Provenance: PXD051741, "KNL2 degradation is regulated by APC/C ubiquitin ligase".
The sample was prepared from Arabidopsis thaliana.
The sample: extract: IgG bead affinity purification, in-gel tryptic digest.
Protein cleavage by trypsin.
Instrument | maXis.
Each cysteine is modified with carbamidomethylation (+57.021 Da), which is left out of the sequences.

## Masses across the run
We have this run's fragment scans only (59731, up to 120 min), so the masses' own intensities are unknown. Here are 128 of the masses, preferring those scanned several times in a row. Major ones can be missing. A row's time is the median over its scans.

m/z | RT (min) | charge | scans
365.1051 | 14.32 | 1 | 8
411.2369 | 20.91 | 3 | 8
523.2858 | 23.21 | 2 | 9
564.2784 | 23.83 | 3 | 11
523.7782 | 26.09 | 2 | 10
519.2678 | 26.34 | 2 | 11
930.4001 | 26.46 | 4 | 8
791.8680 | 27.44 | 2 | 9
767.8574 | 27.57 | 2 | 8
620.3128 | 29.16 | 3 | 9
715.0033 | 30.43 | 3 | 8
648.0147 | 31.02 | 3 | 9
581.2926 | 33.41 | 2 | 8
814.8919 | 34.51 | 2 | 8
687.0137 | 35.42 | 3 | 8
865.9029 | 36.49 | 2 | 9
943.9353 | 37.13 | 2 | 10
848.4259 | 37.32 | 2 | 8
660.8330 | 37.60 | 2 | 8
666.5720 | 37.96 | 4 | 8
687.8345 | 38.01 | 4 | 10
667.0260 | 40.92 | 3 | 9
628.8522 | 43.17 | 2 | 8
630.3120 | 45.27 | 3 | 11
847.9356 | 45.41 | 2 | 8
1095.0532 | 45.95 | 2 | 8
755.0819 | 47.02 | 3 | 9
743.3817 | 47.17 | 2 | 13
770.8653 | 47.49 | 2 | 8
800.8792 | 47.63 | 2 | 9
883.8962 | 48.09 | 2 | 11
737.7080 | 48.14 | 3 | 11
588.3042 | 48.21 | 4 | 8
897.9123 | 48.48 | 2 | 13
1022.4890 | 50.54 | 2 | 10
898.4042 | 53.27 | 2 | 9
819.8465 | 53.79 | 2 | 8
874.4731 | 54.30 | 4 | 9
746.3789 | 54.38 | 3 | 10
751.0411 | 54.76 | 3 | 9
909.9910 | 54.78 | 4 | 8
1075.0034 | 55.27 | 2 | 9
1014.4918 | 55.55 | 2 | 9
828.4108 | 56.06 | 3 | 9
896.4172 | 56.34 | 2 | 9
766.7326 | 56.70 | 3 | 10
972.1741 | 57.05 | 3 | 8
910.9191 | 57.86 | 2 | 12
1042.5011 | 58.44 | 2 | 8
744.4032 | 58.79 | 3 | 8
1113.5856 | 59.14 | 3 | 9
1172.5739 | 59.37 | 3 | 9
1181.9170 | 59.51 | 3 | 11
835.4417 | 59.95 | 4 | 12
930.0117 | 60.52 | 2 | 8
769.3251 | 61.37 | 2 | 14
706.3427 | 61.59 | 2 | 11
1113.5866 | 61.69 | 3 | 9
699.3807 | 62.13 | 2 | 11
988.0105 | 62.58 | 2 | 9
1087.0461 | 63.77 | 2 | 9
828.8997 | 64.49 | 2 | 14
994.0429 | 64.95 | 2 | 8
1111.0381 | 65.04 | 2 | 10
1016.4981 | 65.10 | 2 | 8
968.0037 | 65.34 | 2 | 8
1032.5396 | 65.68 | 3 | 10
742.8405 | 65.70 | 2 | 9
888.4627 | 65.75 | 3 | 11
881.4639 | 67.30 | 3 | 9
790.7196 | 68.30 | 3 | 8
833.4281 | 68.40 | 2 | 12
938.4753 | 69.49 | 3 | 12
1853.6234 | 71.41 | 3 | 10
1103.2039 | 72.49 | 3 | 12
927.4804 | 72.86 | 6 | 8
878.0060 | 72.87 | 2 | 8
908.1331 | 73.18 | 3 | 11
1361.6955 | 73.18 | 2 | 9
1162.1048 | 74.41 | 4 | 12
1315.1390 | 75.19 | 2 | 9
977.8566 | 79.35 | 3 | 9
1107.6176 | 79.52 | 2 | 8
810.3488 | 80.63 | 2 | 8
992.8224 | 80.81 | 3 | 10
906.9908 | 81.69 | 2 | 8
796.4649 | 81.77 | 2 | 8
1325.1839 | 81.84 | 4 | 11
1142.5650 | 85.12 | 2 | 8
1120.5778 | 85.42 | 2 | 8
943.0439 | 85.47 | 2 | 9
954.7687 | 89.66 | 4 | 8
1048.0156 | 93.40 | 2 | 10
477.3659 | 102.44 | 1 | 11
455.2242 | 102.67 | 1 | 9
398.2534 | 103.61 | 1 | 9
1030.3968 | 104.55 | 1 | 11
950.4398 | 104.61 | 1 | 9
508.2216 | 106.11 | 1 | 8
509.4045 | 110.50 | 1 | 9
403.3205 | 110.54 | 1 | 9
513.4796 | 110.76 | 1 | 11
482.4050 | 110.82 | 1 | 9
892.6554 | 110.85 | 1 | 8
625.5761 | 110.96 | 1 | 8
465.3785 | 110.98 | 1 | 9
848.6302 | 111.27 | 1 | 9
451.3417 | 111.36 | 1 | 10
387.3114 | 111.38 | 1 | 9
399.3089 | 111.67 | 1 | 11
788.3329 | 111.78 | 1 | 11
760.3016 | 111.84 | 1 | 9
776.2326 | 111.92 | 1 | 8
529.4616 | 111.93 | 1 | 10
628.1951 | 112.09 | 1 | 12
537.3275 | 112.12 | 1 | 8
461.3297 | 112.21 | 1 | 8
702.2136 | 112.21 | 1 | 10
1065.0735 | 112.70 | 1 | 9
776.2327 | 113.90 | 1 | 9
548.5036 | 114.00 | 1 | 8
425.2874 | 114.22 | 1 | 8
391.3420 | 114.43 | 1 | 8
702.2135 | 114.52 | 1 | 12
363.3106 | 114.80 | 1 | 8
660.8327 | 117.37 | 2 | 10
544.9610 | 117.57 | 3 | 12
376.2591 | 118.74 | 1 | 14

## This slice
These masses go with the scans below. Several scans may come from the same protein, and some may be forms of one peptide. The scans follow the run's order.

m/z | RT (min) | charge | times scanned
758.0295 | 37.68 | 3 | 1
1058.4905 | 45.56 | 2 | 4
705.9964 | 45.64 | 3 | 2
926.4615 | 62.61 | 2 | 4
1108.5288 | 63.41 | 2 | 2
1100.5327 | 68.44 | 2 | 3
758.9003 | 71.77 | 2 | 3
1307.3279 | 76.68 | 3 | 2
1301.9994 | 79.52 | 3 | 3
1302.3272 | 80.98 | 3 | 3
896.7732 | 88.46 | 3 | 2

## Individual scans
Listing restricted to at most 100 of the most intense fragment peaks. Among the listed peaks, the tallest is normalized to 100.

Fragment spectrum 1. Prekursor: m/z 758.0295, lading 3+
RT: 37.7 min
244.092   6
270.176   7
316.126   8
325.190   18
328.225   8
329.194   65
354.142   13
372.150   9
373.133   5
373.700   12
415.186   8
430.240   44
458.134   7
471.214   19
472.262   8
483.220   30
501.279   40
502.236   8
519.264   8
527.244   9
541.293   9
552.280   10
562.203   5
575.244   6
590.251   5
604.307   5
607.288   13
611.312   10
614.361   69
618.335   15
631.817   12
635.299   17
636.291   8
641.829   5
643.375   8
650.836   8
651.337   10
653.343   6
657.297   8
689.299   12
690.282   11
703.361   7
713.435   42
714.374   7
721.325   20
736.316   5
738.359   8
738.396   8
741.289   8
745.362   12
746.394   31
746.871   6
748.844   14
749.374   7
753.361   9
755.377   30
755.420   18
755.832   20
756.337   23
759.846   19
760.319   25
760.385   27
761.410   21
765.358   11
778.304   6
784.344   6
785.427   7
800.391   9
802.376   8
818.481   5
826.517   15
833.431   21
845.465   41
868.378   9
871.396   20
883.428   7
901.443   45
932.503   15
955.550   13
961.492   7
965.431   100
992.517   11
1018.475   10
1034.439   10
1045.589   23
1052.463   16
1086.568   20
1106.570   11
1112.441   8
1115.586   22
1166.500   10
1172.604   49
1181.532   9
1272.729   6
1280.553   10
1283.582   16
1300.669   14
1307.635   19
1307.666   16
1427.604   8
Potential peptides:
  RSQFVQVFNNSPDETAYNR - almost certain
Protein: Protein transport protein SEC23 B (SEC23B, Q8H0S3)
Fragment ions:
- 965.431: y8
- 845.465: b7
- 746.394: b6
- 483.220: y8(2+)
- 1307.635: b11
- 1052.463: y9
- 618.335: b5
- 607.288: y5-NH3
- 373.700: b6(2+)
- 1106.570: b9
- 992.517: b8
- 1166.500: y10
- 1034.439: y9-H2O
- 1280.553: y11
- 868.378: y7
- 753.361: y6
- 519.264: b4
- 1427.604: y12
- 316.126: internal NNS
- 502.236: b4-NH3
- 575.244: y10-NH3(2+)
- 736.316: y6-NH3
Likely also present: ITQGCEIVIATPGR, 2+, precursor 757.90. Ions: y3 329.194, y4 430.240, y5 501.279, y6 614.361, b7 802.376, y8 826.517, b8 901.443, y9 955.550, y10 1115.586, y11 1172.604, y12 1300.669

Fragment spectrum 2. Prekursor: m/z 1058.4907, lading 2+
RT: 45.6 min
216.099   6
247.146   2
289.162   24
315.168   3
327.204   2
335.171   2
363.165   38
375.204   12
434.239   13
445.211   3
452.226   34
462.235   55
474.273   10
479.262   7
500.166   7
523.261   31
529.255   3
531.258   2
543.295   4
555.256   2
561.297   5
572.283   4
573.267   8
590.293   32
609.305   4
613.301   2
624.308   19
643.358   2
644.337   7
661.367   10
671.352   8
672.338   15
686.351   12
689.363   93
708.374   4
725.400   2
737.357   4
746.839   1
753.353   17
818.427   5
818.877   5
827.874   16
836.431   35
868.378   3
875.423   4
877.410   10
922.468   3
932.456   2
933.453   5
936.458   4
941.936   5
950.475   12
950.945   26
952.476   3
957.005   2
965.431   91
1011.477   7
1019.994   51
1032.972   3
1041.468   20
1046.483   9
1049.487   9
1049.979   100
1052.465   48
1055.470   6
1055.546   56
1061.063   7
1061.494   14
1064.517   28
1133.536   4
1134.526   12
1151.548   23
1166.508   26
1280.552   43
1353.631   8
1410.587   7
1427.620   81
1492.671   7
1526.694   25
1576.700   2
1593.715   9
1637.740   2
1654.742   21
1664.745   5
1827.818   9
Relative to scan 1, the neutral mass is about 156.10 Da lighter. The peaks in common include scan 1's y6, y7, y8, y9, y10, y11 and y12. Shifted by that mass: scan 1's b4 to 363.165 (b3 here), b5 to 462.235 (b4 here), b6 to 590.293 (b5 here), b7 to 689.363 (b6 here), b8 to 836.431 (b7 here).
Potential peptides:
  SQFVQVFNNSPDETAYNR - almost certain
Protein: Protein transport protein SEC23 B (SEC23B, Q8H0S3)
Fragment ions:
- 1049.979: precursor-NH3(2+)
- 689.363: b6
- 965.431: y8
- 1427.620: y12
- 462.235: b4
- 1052.465: y9
- 1280.552: y11
- 363.165: b3
- 836.431: b7
- 452.226: y3
- 590.293: b5
- 523.261: y4
- 1064.517: b9
- 1166.508: y10
- 950.945: y16(2+)
- 1526.694: y13
- 289.162: y2
- 1151.548: b10
- 1654.742: y14
- 624.308: y5
- 753.353: y6
- 827.874: y14(2+)
- 672.338: b6-NH3
- 434.239: a4
- 375.204: internal QFV
- 1134.526: b10-NH3
- 950.475: b8
- 661.367: a6
- 474.273: internal FVQV
- 877.410: y15(2+)
- 1049.487: precursor-H2O(2+)
- 1593.715: b14
- 1827.818: b16
- 573.267: b5-NH3
- 671.352: b6-H2O
- 1410.587: y12-NH3
- 1492.671: b13
- 216.099: b2
- 818.427: b7-H2O
- 1664.745: b15
- 941.936: y16-H2O(2+)
- 933.453: b8-NH3
- 818.877: y14-H2O(2+)
- 572.283: b5-H2O
- 1133.536: b10-H2O
- 445.211: b4-NH3
- 868.378: y7
- 327.204: internal VQV
- 932.456: b8-H2O
- 1576.700: b14-NH3
- 247.146: internal FV
- 335.171: a3

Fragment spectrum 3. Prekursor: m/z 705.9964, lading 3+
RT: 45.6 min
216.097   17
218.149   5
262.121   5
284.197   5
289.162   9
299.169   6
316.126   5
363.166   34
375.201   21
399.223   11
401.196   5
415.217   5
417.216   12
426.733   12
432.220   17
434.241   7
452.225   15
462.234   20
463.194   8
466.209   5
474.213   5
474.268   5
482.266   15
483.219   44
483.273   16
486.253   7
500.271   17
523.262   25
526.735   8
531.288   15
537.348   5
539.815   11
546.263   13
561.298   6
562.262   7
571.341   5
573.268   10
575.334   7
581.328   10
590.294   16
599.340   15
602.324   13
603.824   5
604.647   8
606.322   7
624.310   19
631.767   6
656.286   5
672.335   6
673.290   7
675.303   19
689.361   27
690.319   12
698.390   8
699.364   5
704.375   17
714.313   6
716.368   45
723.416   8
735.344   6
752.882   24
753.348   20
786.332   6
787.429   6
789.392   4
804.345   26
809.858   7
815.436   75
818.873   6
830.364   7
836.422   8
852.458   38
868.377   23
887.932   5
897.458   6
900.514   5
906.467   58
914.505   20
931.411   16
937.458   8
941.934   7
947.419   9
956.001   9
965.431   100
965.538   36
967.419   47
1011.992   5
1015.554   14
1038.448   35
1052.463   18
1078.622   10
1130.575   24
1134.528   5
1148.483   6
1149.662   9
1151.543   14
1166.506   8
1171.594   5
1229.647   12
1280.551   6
The same neutral mass as scan 2, at another charge and at about the same time. The peaks in common include scan 2's y4, y5, y6, y7, y8, y9, y10 and y11.
Potential peptides:
  SQFVQVFNNSPDETAYNR - almost certain
Protein: Protein transport protein SEC23 B (SEC23B, Q8H0S3)
Fragment ions:
- 965.431: y8
- 483.219: y8(2+)
- 363.166: b3
- 689.361: b6
- 523.262: y4
- 868.377: y7
- 375.201: internal QFV
- 753.348: y6
- 462.234: b4
- 624.310: y5
- 1052.463: y9
- 216.097: b2
- 590.294: b5
- 452.225: y3
- 1151.543: b10
- 573.268: b5-NH3
- 289.162: y2
- 947.419: y8-H2O
- 1166.506: y10
- 836.422: b7
- 463.194: internal FNNS
- 526.735: y9(2+)
- 941.934: y16-H2O(2+)
- 434.241: a4
- 714.313: y12(2+)
- 1280.551: y11
- 818.873: y14-H2O(2+)
- 672.335: b6-NH3
- 631.767: y11-H2O(2+)
- 735.344: y6-H2O
- 1134.528: b10-NH3
- 316.126: internal NNS
- 474.268: internal FVQV
- 474.213: y8-H2O(2+)

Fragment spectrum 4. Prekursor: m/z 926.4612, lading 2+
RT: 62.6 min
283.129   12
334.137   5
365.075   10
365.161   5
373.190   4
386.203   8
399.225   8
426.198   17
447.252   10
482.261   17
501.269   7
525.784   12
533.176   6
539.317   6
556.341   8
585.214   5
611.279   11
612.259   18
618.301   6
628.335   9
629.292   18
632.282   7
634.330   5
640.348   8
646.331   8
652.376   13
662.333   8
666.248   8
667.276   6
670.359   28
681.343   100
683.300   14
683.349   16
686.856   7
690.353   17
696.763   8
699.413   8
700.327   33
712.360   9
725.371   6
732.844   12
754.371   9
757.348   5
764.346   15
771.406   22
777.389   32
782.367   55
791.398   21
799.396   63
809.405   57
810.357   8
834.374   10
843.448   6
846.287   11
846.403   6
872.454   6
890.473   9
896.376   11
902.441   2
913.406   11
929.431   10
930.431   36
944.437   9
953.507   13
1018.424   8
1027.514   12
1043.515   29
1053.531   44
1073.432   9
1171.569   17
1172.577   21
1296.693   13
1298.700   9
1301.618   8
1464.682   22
Potential peptides:
  ENISNAAVMIQPSLTTY - highly likely
Protein: Protein transport protein SEC23 B (SEC23B, Q8H0S3)
Fragment ions:
- 681.343: y6
- 799.396: b8
- 809.405: y7
- 782.367: b8-NH3
- 1053.531: y9
- 930.431: b9
- 700.327: b7
- 1043.515: b10
- 771.406: a8
- 791.398: y7-H2O
- 1172.577: b11 13C
- 629.292: b6
- 612.259: b6-NH3
- 1171.569: b11
- 426.198: b4-H2O
- 683.300: b7-NH3
- 283.129: y2
- 611.279: b6-H2O
- 913.406: b9-NH3
- 386.203: internal ISNA
- 399.225: internal PSLT
- 373.190: internal MIQ
- 902.441: a9

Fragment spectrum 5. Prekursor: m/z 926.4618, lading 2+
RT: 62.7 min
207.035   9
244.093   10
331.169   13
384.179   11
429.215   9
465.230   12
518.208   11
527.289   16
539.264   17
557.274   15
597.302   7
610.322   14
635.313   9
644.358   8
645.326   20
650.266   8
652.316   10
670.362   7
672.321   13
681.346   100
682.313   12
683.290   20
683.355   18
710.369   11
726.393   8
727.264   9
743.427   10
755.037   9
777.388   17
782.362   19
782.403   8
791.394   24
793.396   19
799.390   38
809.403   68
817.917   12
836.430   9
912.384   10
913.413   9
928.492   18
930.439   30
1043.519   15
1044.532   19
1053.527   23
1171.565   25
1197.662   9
The same precursor as scan 4 and at about the same time. Recurring here: scan 4's b8, b9, b10, b11, y6, y7 and y9.
Potential peptides:
  ENISNAAVMIQPSLTTY - highly likely
Protein: Protein transport protein SEC23 B (SEC23B, Q8H0S3)
Fragment ions:
- 681.346: y6
- 809.403: y7
- 799.390: b8
- 930.439: b9
- 1171.565: b11
- 791.394: y7-H2O
- 1053.527: y9
- 683.290: b7-NH3
- 1044.532: b10 13C
- 782.362: b8-NH3
- 1043.519: b10
- 682.313: b7-H2O
- 384.179: y3
- 244.093: b2
- 913.413: b9-NH3

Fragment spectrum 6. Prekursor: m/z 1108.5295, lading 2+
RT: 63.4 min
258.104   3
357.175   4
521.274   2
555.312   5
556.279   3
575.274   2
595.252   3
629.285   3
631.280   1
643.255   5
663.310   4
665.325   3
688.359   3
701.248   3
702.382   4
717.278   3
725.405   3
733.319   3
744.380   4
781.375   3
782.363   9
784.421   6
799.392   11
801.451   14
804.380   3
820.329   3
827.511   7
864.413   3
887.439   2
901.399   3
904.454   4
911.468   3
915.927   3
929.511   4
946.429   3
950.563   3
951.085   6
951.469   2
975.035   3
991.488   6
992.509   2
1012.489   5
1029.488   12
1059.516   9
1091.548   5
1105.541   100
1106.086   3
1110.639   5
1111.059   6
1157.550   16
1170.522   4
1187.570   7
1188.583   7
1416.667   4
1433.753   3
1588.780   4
Potential peptides:
  ENISNAAVM[+15.9949]IQPSLTTYSFN - highly likely
Protein: Protein transport protein SEC23 B (SEC23B, Q8H0S3)
Fragment ions:
- 1157.550: y10
- 1029.488: y9
- 799.392: b8
- 1059.516: b10
- 782.363: b8-NH3
- 1188.583: b11 13C
- 1187.570: b11
- 357.175: b3
- 946.429: b9
- 629.285: b6
- 781.375: b8-H2O
- 631.280: y5

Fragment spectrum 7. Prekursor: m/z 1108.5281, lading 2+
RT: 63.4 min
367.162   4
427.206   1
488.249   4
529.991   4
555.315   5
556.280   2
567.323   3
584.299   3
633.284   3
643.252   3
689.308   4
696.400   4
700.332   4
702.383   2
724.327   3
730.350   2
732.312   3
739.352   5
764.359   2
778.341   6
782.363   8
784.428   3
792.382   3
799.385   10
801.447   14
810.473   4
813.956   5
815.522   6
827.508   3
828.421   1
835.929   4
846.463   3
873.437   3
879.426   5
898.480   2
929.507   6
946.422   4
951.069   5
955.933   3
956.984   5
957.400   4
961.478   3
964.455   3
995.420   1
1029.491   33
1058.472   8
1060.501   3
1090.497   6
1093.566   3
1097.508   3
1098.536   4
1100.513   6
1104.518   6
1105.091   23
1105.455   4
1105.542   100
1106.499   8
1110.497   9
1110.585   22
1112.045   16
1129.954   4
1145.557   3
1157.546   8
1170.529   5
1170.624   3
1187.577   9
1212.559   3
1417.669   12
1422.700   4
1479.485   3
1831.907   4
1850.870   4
Same precursor as scan 6 and at about the same time. Shared peaks include scan 6's b8, b9, b11, y9 and y10.
Potential peptides:
  ENISNAAVM[+15.9949]IQPSLTTYSFN - more likely than not
Protein: Protein transport protein SEC23 B (SEC23B, Q8H0S3), if the peptide is right
Fragment ions:
- 1029.491: y9
- 1417.669: y12
- 799.385: b8
- 1187.577: b11
- 782.363: b8-NH3
- 1157.546: y10
- 1170.529: b11-NH3
- 946.422: b9
- 367.162: y3
- 700.332: b7
- 1831.907: b17-H2O
- 732.312: y6

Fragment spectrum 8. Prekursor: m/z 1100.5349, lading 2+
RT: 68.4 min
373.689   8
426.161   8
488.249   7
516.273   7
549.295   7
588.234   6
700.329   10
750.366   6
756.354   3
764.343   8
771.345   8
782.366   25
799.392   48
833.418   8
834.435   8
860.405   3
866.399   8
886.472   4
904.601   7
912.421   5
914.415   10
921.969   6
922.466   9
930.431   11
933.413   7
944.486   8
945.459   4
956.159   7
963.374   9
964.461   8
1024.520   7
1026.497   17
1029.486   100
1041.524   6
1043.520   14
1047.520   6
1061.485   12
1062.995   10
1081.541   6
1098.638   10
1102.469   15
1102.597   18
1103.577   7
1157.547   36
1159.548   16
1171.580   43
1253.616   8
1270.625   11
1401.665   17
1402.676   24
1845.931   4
Relative to scan 6, the neutral mass is about 15.99 Da lighter. Recurring here: that scan's b8, y9 and y10. Shifted by that mass: that scan's b9 to 930.431, b10 to 1043.520, b11 to 1171.580.
Potential peptides:
  ENISNAAVMIQPSLTTYSFN - highly likely
Protein: Protein transport protein SEC23 B (SEC23B, Q8H0S3)
Fragment ions:
- 1029.486: y9
- 799.392: b8
- 1171.580: b11
- 1157.547: y10
- 782.366: b8-NH3
- 1402.676: y12 13C
- 1401.665: y12
- 1026.497: b10-NH3
- 1043.520: b10
- 930.431: b9
- 1270.625: y11
- 700.329: b7
- 914.415: y8-H2O
- 1253.616: y11-NH3
- 912.421: b9-H2O

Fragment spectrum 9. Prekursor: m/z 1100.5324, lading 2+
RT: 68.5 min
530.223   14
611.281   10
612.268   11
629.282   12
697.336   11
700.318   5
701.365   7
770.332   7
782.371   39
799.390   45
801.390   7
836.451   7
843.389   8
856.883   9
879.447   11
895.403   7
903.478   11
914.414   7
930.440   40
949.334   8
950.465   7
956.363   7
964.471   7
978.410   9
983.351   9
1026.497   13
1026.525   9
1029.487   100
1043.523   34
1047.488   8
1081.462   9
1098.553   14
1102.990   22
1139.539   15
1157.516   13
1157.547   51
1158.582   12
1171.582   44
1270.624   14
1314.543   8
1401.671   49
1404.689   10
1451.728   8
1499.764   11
Same precursor as scan 8 and at about the same time. The peaks in common include scan 8's b8, b9, b10, b11, y9, y10, y11 and y12.
Potential peptides:
  ENISNAAVMIQPSLTTYSFN - highly likely
Protein: Protein transport protein SEC23 B (SEC23B, Q8H0S3)
Fragment ions:
- 1029.487: y9
- 1157.547: y10
- 1401.671: y12
- 799.390: b8
- 1171.582: b11
- 930.440: b9
- 782.371: b8-NH3
- 1043.523: b10
- 1139.539: y10-H2O
- 530.223: y4
- 1270.624: y11
- 1026.497: b10-NH3
- 629.282: b6
- 612.268: b6-NH3
- 611.281: b6-H2O
- 1451.728: b14-NH3
- 914.414: y8-H2O
- 700.318: b7

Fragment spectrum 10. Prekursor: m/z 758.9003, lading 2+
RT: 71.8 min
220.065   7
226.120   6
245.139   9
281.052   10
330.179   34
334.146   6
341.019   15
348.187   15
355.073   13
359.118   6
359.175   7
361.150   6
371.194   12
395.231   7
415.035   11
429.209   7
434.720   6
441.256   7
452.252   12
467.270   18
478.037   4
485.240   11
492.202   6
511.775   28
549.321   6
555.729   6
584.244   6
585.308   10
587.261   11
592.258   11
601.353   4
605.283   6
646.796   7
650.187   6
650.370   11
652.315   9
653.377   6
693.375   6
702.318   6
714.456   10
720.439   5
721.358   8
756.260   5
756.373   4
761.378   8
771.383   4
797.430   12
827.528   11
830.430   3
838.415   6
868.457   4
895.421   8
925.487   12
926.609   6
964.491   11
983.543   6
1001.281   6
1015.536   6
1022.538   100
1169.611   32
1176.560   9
Potential peptides:
  FSLFPQFTFNLR - almost certain
Protein: Protein transport protein SEC23 B (SEC23B, Q8H0S3)
Fragment ions:
- 1022.538: y8
- 330.179: b3-H2O
- 1169.611: y9
- 511.775: y8(2+)
- 348.187: b3
- 797.430: y6
- 925.487: y7
- 650.370: y5
- 585.308: y9(2+)
- 549.321: y4

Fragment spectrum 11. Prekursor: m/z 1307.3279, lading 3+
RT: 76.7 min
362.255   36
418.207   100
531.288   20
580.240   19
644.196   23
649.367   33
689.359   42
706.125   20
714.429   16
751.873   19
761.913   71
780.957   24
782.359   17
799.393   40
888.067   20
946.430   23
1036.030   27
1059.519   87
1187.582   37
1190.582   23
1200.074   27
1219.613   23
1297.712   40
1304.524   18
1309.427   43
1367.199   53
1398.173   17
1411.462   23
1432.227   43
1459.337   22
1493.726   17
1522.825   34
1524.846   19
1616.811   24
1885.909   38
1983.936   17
Compared with scan 6, this peptide measures about 1703.92 Da heavier. The peaks in common include that scan's b8, b9, b10 and b11.
Potential peptides:
  ENISNAAVM[+15.9949]IQPSLTTYSFNSLPQPALLDVASIGADR - highly likely
Protein: Protein transport protein SEC23 B (SEC23B, Q8H0S3)
Fragment ions:
- 418.207: y4
- 1059.519: b10
- 761.913: y15(2+)
- 1367.199: y26(2+)
- 689.359: y7
- 799.393: b8
- 1297.712: y13
- 1187.582: b11
- 1522.825: y15
- 649.367: y13(2+)
- 1036.030: y20(2+)
- 946.430: b9
- 531.288: y5
- 782.359: b8-NH3

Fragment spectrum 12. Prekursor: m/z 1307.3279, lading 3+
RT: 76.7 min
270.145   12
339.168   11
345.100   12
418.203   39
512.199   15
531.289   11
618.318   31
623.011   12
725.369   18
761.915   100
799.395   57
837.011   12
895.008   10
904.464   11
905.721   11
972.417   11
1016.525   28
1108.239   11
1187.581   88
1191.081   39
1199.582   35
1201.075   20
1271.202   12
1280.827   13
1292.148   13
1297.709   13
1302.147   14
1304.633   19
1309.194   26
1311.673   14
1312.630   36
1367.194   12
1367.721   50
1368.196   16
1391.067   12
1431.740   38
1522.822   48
Same precursor as scan 11 and at about the same time. The peaks in common include scan 11's b8, b11, y4, y5, y13, y15, y15(2+) and y26(2+).
Potential peptides:
  ENISNAAVM[+15.9949]IQPSLTTYSFNSLPQPALLDVASIGADR - about even
Protein: Protein transport protein SEC23 B (SEC23B, Q8H0S3), if the peptide is right
Fragment ions:
- 761.915: y15(2+)
- 1187.581: b11
- 799.395: b8
- 1522.822: y15
- 418.203: y4
- 618.318: y6
- 1016.525: y10
- 1297.709: y13
- 1367.194: y26(2+)
- 531.289: y5
- 339.168: b3-H2O

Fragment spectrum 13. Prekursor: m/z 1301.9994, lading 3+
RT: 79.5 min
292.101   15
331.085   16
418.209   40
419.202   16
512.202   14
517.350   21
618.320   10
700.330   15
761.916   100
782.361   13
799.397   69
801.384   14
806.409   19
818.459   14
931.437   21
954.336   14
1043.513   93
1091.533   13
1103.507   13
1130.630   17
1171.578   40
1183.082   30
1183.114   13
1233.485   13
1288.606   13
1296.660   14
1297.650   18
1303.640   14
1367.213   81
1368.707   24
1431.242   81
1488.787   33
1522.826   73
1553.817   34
Relative to scan 11, the neutral mass is about 15.99 Da lighter. Shared peaks include that scan's b8, y4, y15, y15(2+) and y26(2+). Shifted by that mass: that scan's b10 to 1043.513, b11 to 1171.578.
Potential peptides:
  ENISNAAVMIQPSLTTYSFNSLPQPALLDVASIGADR - about even
Protein: Protein transport protein SEC23 B (SEC23B, Q8H0S3), if the peptide is right
Fragment ions:
- 761.916: y15(2+)
- 1043.513: b10
- 1367.213: y26(2+)
- 1431.242: y27(2+)
- 1522.826: y15
- 799.397: b8
- 418.209: y4
- 1171.578: b11
- 700.330: b7
- 818.459: y16(2+)
- 618.320: y6

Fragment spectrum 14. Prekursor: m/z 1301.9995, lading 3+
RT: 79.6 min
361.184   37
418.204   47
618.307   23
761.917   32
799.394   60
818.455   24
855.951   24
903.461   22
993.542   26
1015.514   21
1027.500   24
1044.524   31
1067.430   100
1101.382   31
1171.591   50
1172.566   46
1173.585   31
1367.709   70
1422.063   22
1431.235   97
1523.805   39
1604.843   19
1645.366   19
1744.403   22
Compared with scan 11, this peptide measures about 15.99 Da lighter. The peaks in common include that scan's b8, y4 and y15(2+). Shifted by that mass: scan 11's b11 to 1171.591.
Potential peptides:
  ENISNAAVMIQPSLTTYSFNSLPQPALLDVASIGADR - about even
Protein: Protein transport protein SEC23 B (SEC23B, Q8H0S3), if the peptide is right
Fragment ions:
- 1431.235: y27(2+)
- 799.394: b8
- 1171.591: b11
- 418.204: y4
- 361.184: y3
- 761.917: y15(2+)
- 818.455: y16(2+)
- 903.461: y9

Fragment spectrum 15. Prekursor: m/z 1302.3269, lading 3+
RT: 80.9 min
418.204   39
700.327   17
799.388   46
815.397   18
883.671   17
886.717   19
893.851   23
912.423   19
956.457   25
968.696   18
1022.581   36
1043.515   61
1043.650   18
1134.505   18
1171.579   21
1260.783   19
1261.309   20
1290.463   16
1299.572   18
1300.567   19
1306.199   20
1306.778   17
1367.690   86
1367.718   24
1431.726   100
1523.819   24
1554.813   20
Potential peptides:
  ENISNAAVMIQPSLTTYSFNSLPQ[+0.9840]PALLDVASIGADR - less likely
  ENISNAAVMIQPSLTTYSFN[+0.9840]SLPQPALLDVASIGADR - less likely
The doubt is over which residue is modified.
Protein: Protein transport protein SEC23 B (SEC23B, Q8H0S3), if the peptide is right
Fragment ions (best match):
- 1431.726: y27(2+)
- 1367.690: y26(2+)
- 1043.515: b10
- 799.388: b8
- 418.204: y4
- 1523.819: y15
- 1171.579: b11
- 912.423: b9-H2O
- 700.327: b7

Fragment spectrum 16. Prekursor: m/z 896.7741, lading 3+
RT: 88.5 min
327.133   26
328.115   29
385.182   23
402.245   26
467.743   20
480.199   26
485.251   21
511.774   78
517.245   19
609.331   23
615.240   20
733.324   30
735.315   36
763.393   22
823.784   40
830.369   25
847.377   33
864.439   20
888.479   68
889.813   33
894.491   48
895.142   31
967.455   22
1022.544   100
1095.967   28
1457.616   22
Potential peptides:
  DDPASFTLNPNFSLFPQFTFNLR - about even
Protein: Protein transport protein SEC23 B (SEC23B, Q8H0S3), if the peptide is right
Fragment ions:
- 1022.544: y8
- 511.774: y8(2+)
- 847.377: b8
- 328.115: b3
- 402.245: y3
- 615.240: b6-H2O
- 864.439: y14(2+)

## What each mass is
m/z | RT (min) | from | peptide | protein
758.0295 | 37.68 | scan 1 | RSQFVQVFNNSPDETAYNR | SEC23B
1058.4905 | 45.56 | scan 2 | SQFVQVFNNSPDETAYNR | SEC23B
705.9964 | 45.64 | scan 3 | SQFVQVFNNSPDETAYNR | SEC23B
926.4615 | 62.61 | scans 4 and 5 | ENISNAAVMIQPSLTTY | SEC23B
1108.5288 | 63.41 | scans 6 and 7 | ENISNAAVM[+15.9949]IQPSLTTYSFN | SEC23B
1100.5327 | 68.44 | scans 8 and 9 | ENISNAAVMIQPSLTTYSFN | SEC23B
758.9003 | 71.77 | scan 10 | FSLFPQFTFNLR | SEC23B
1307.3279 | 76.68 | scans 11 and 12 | ENISNAAVM[+15.9949]IQPSLTTYSFNSLPQPALLDVASIGADR | SEC23B
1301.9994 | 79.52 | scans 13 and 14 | ENISNAAVMIQPSLTTYSFNSLPQPALLDVASIGADR (uncertain) | SEC23B, if the peptide is right
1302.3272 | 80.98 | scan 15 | ENISNAAVMIQPSLTTYSFNSLPQ[+0.9840]PALLDVASIGADR (only a guess) | SEC23B, if the peptide is right
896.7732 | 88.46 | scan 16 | DDPASFTLNPNFSLFPQFTFNLR (uncertain) | SEC23B, if the peptide is right

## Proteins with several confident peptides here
- Scans 1, 2, 3, 4, 5, 6, 8, 9, 10 and 11: 6 peptides of Protein transport protein SEC23 B (SEC23B, Q8H0S3). These scans cover residues 595-625 and 631-667 of its 783 residues. Scans 7, 12, 13, 14, 15 and 16 may belong here too.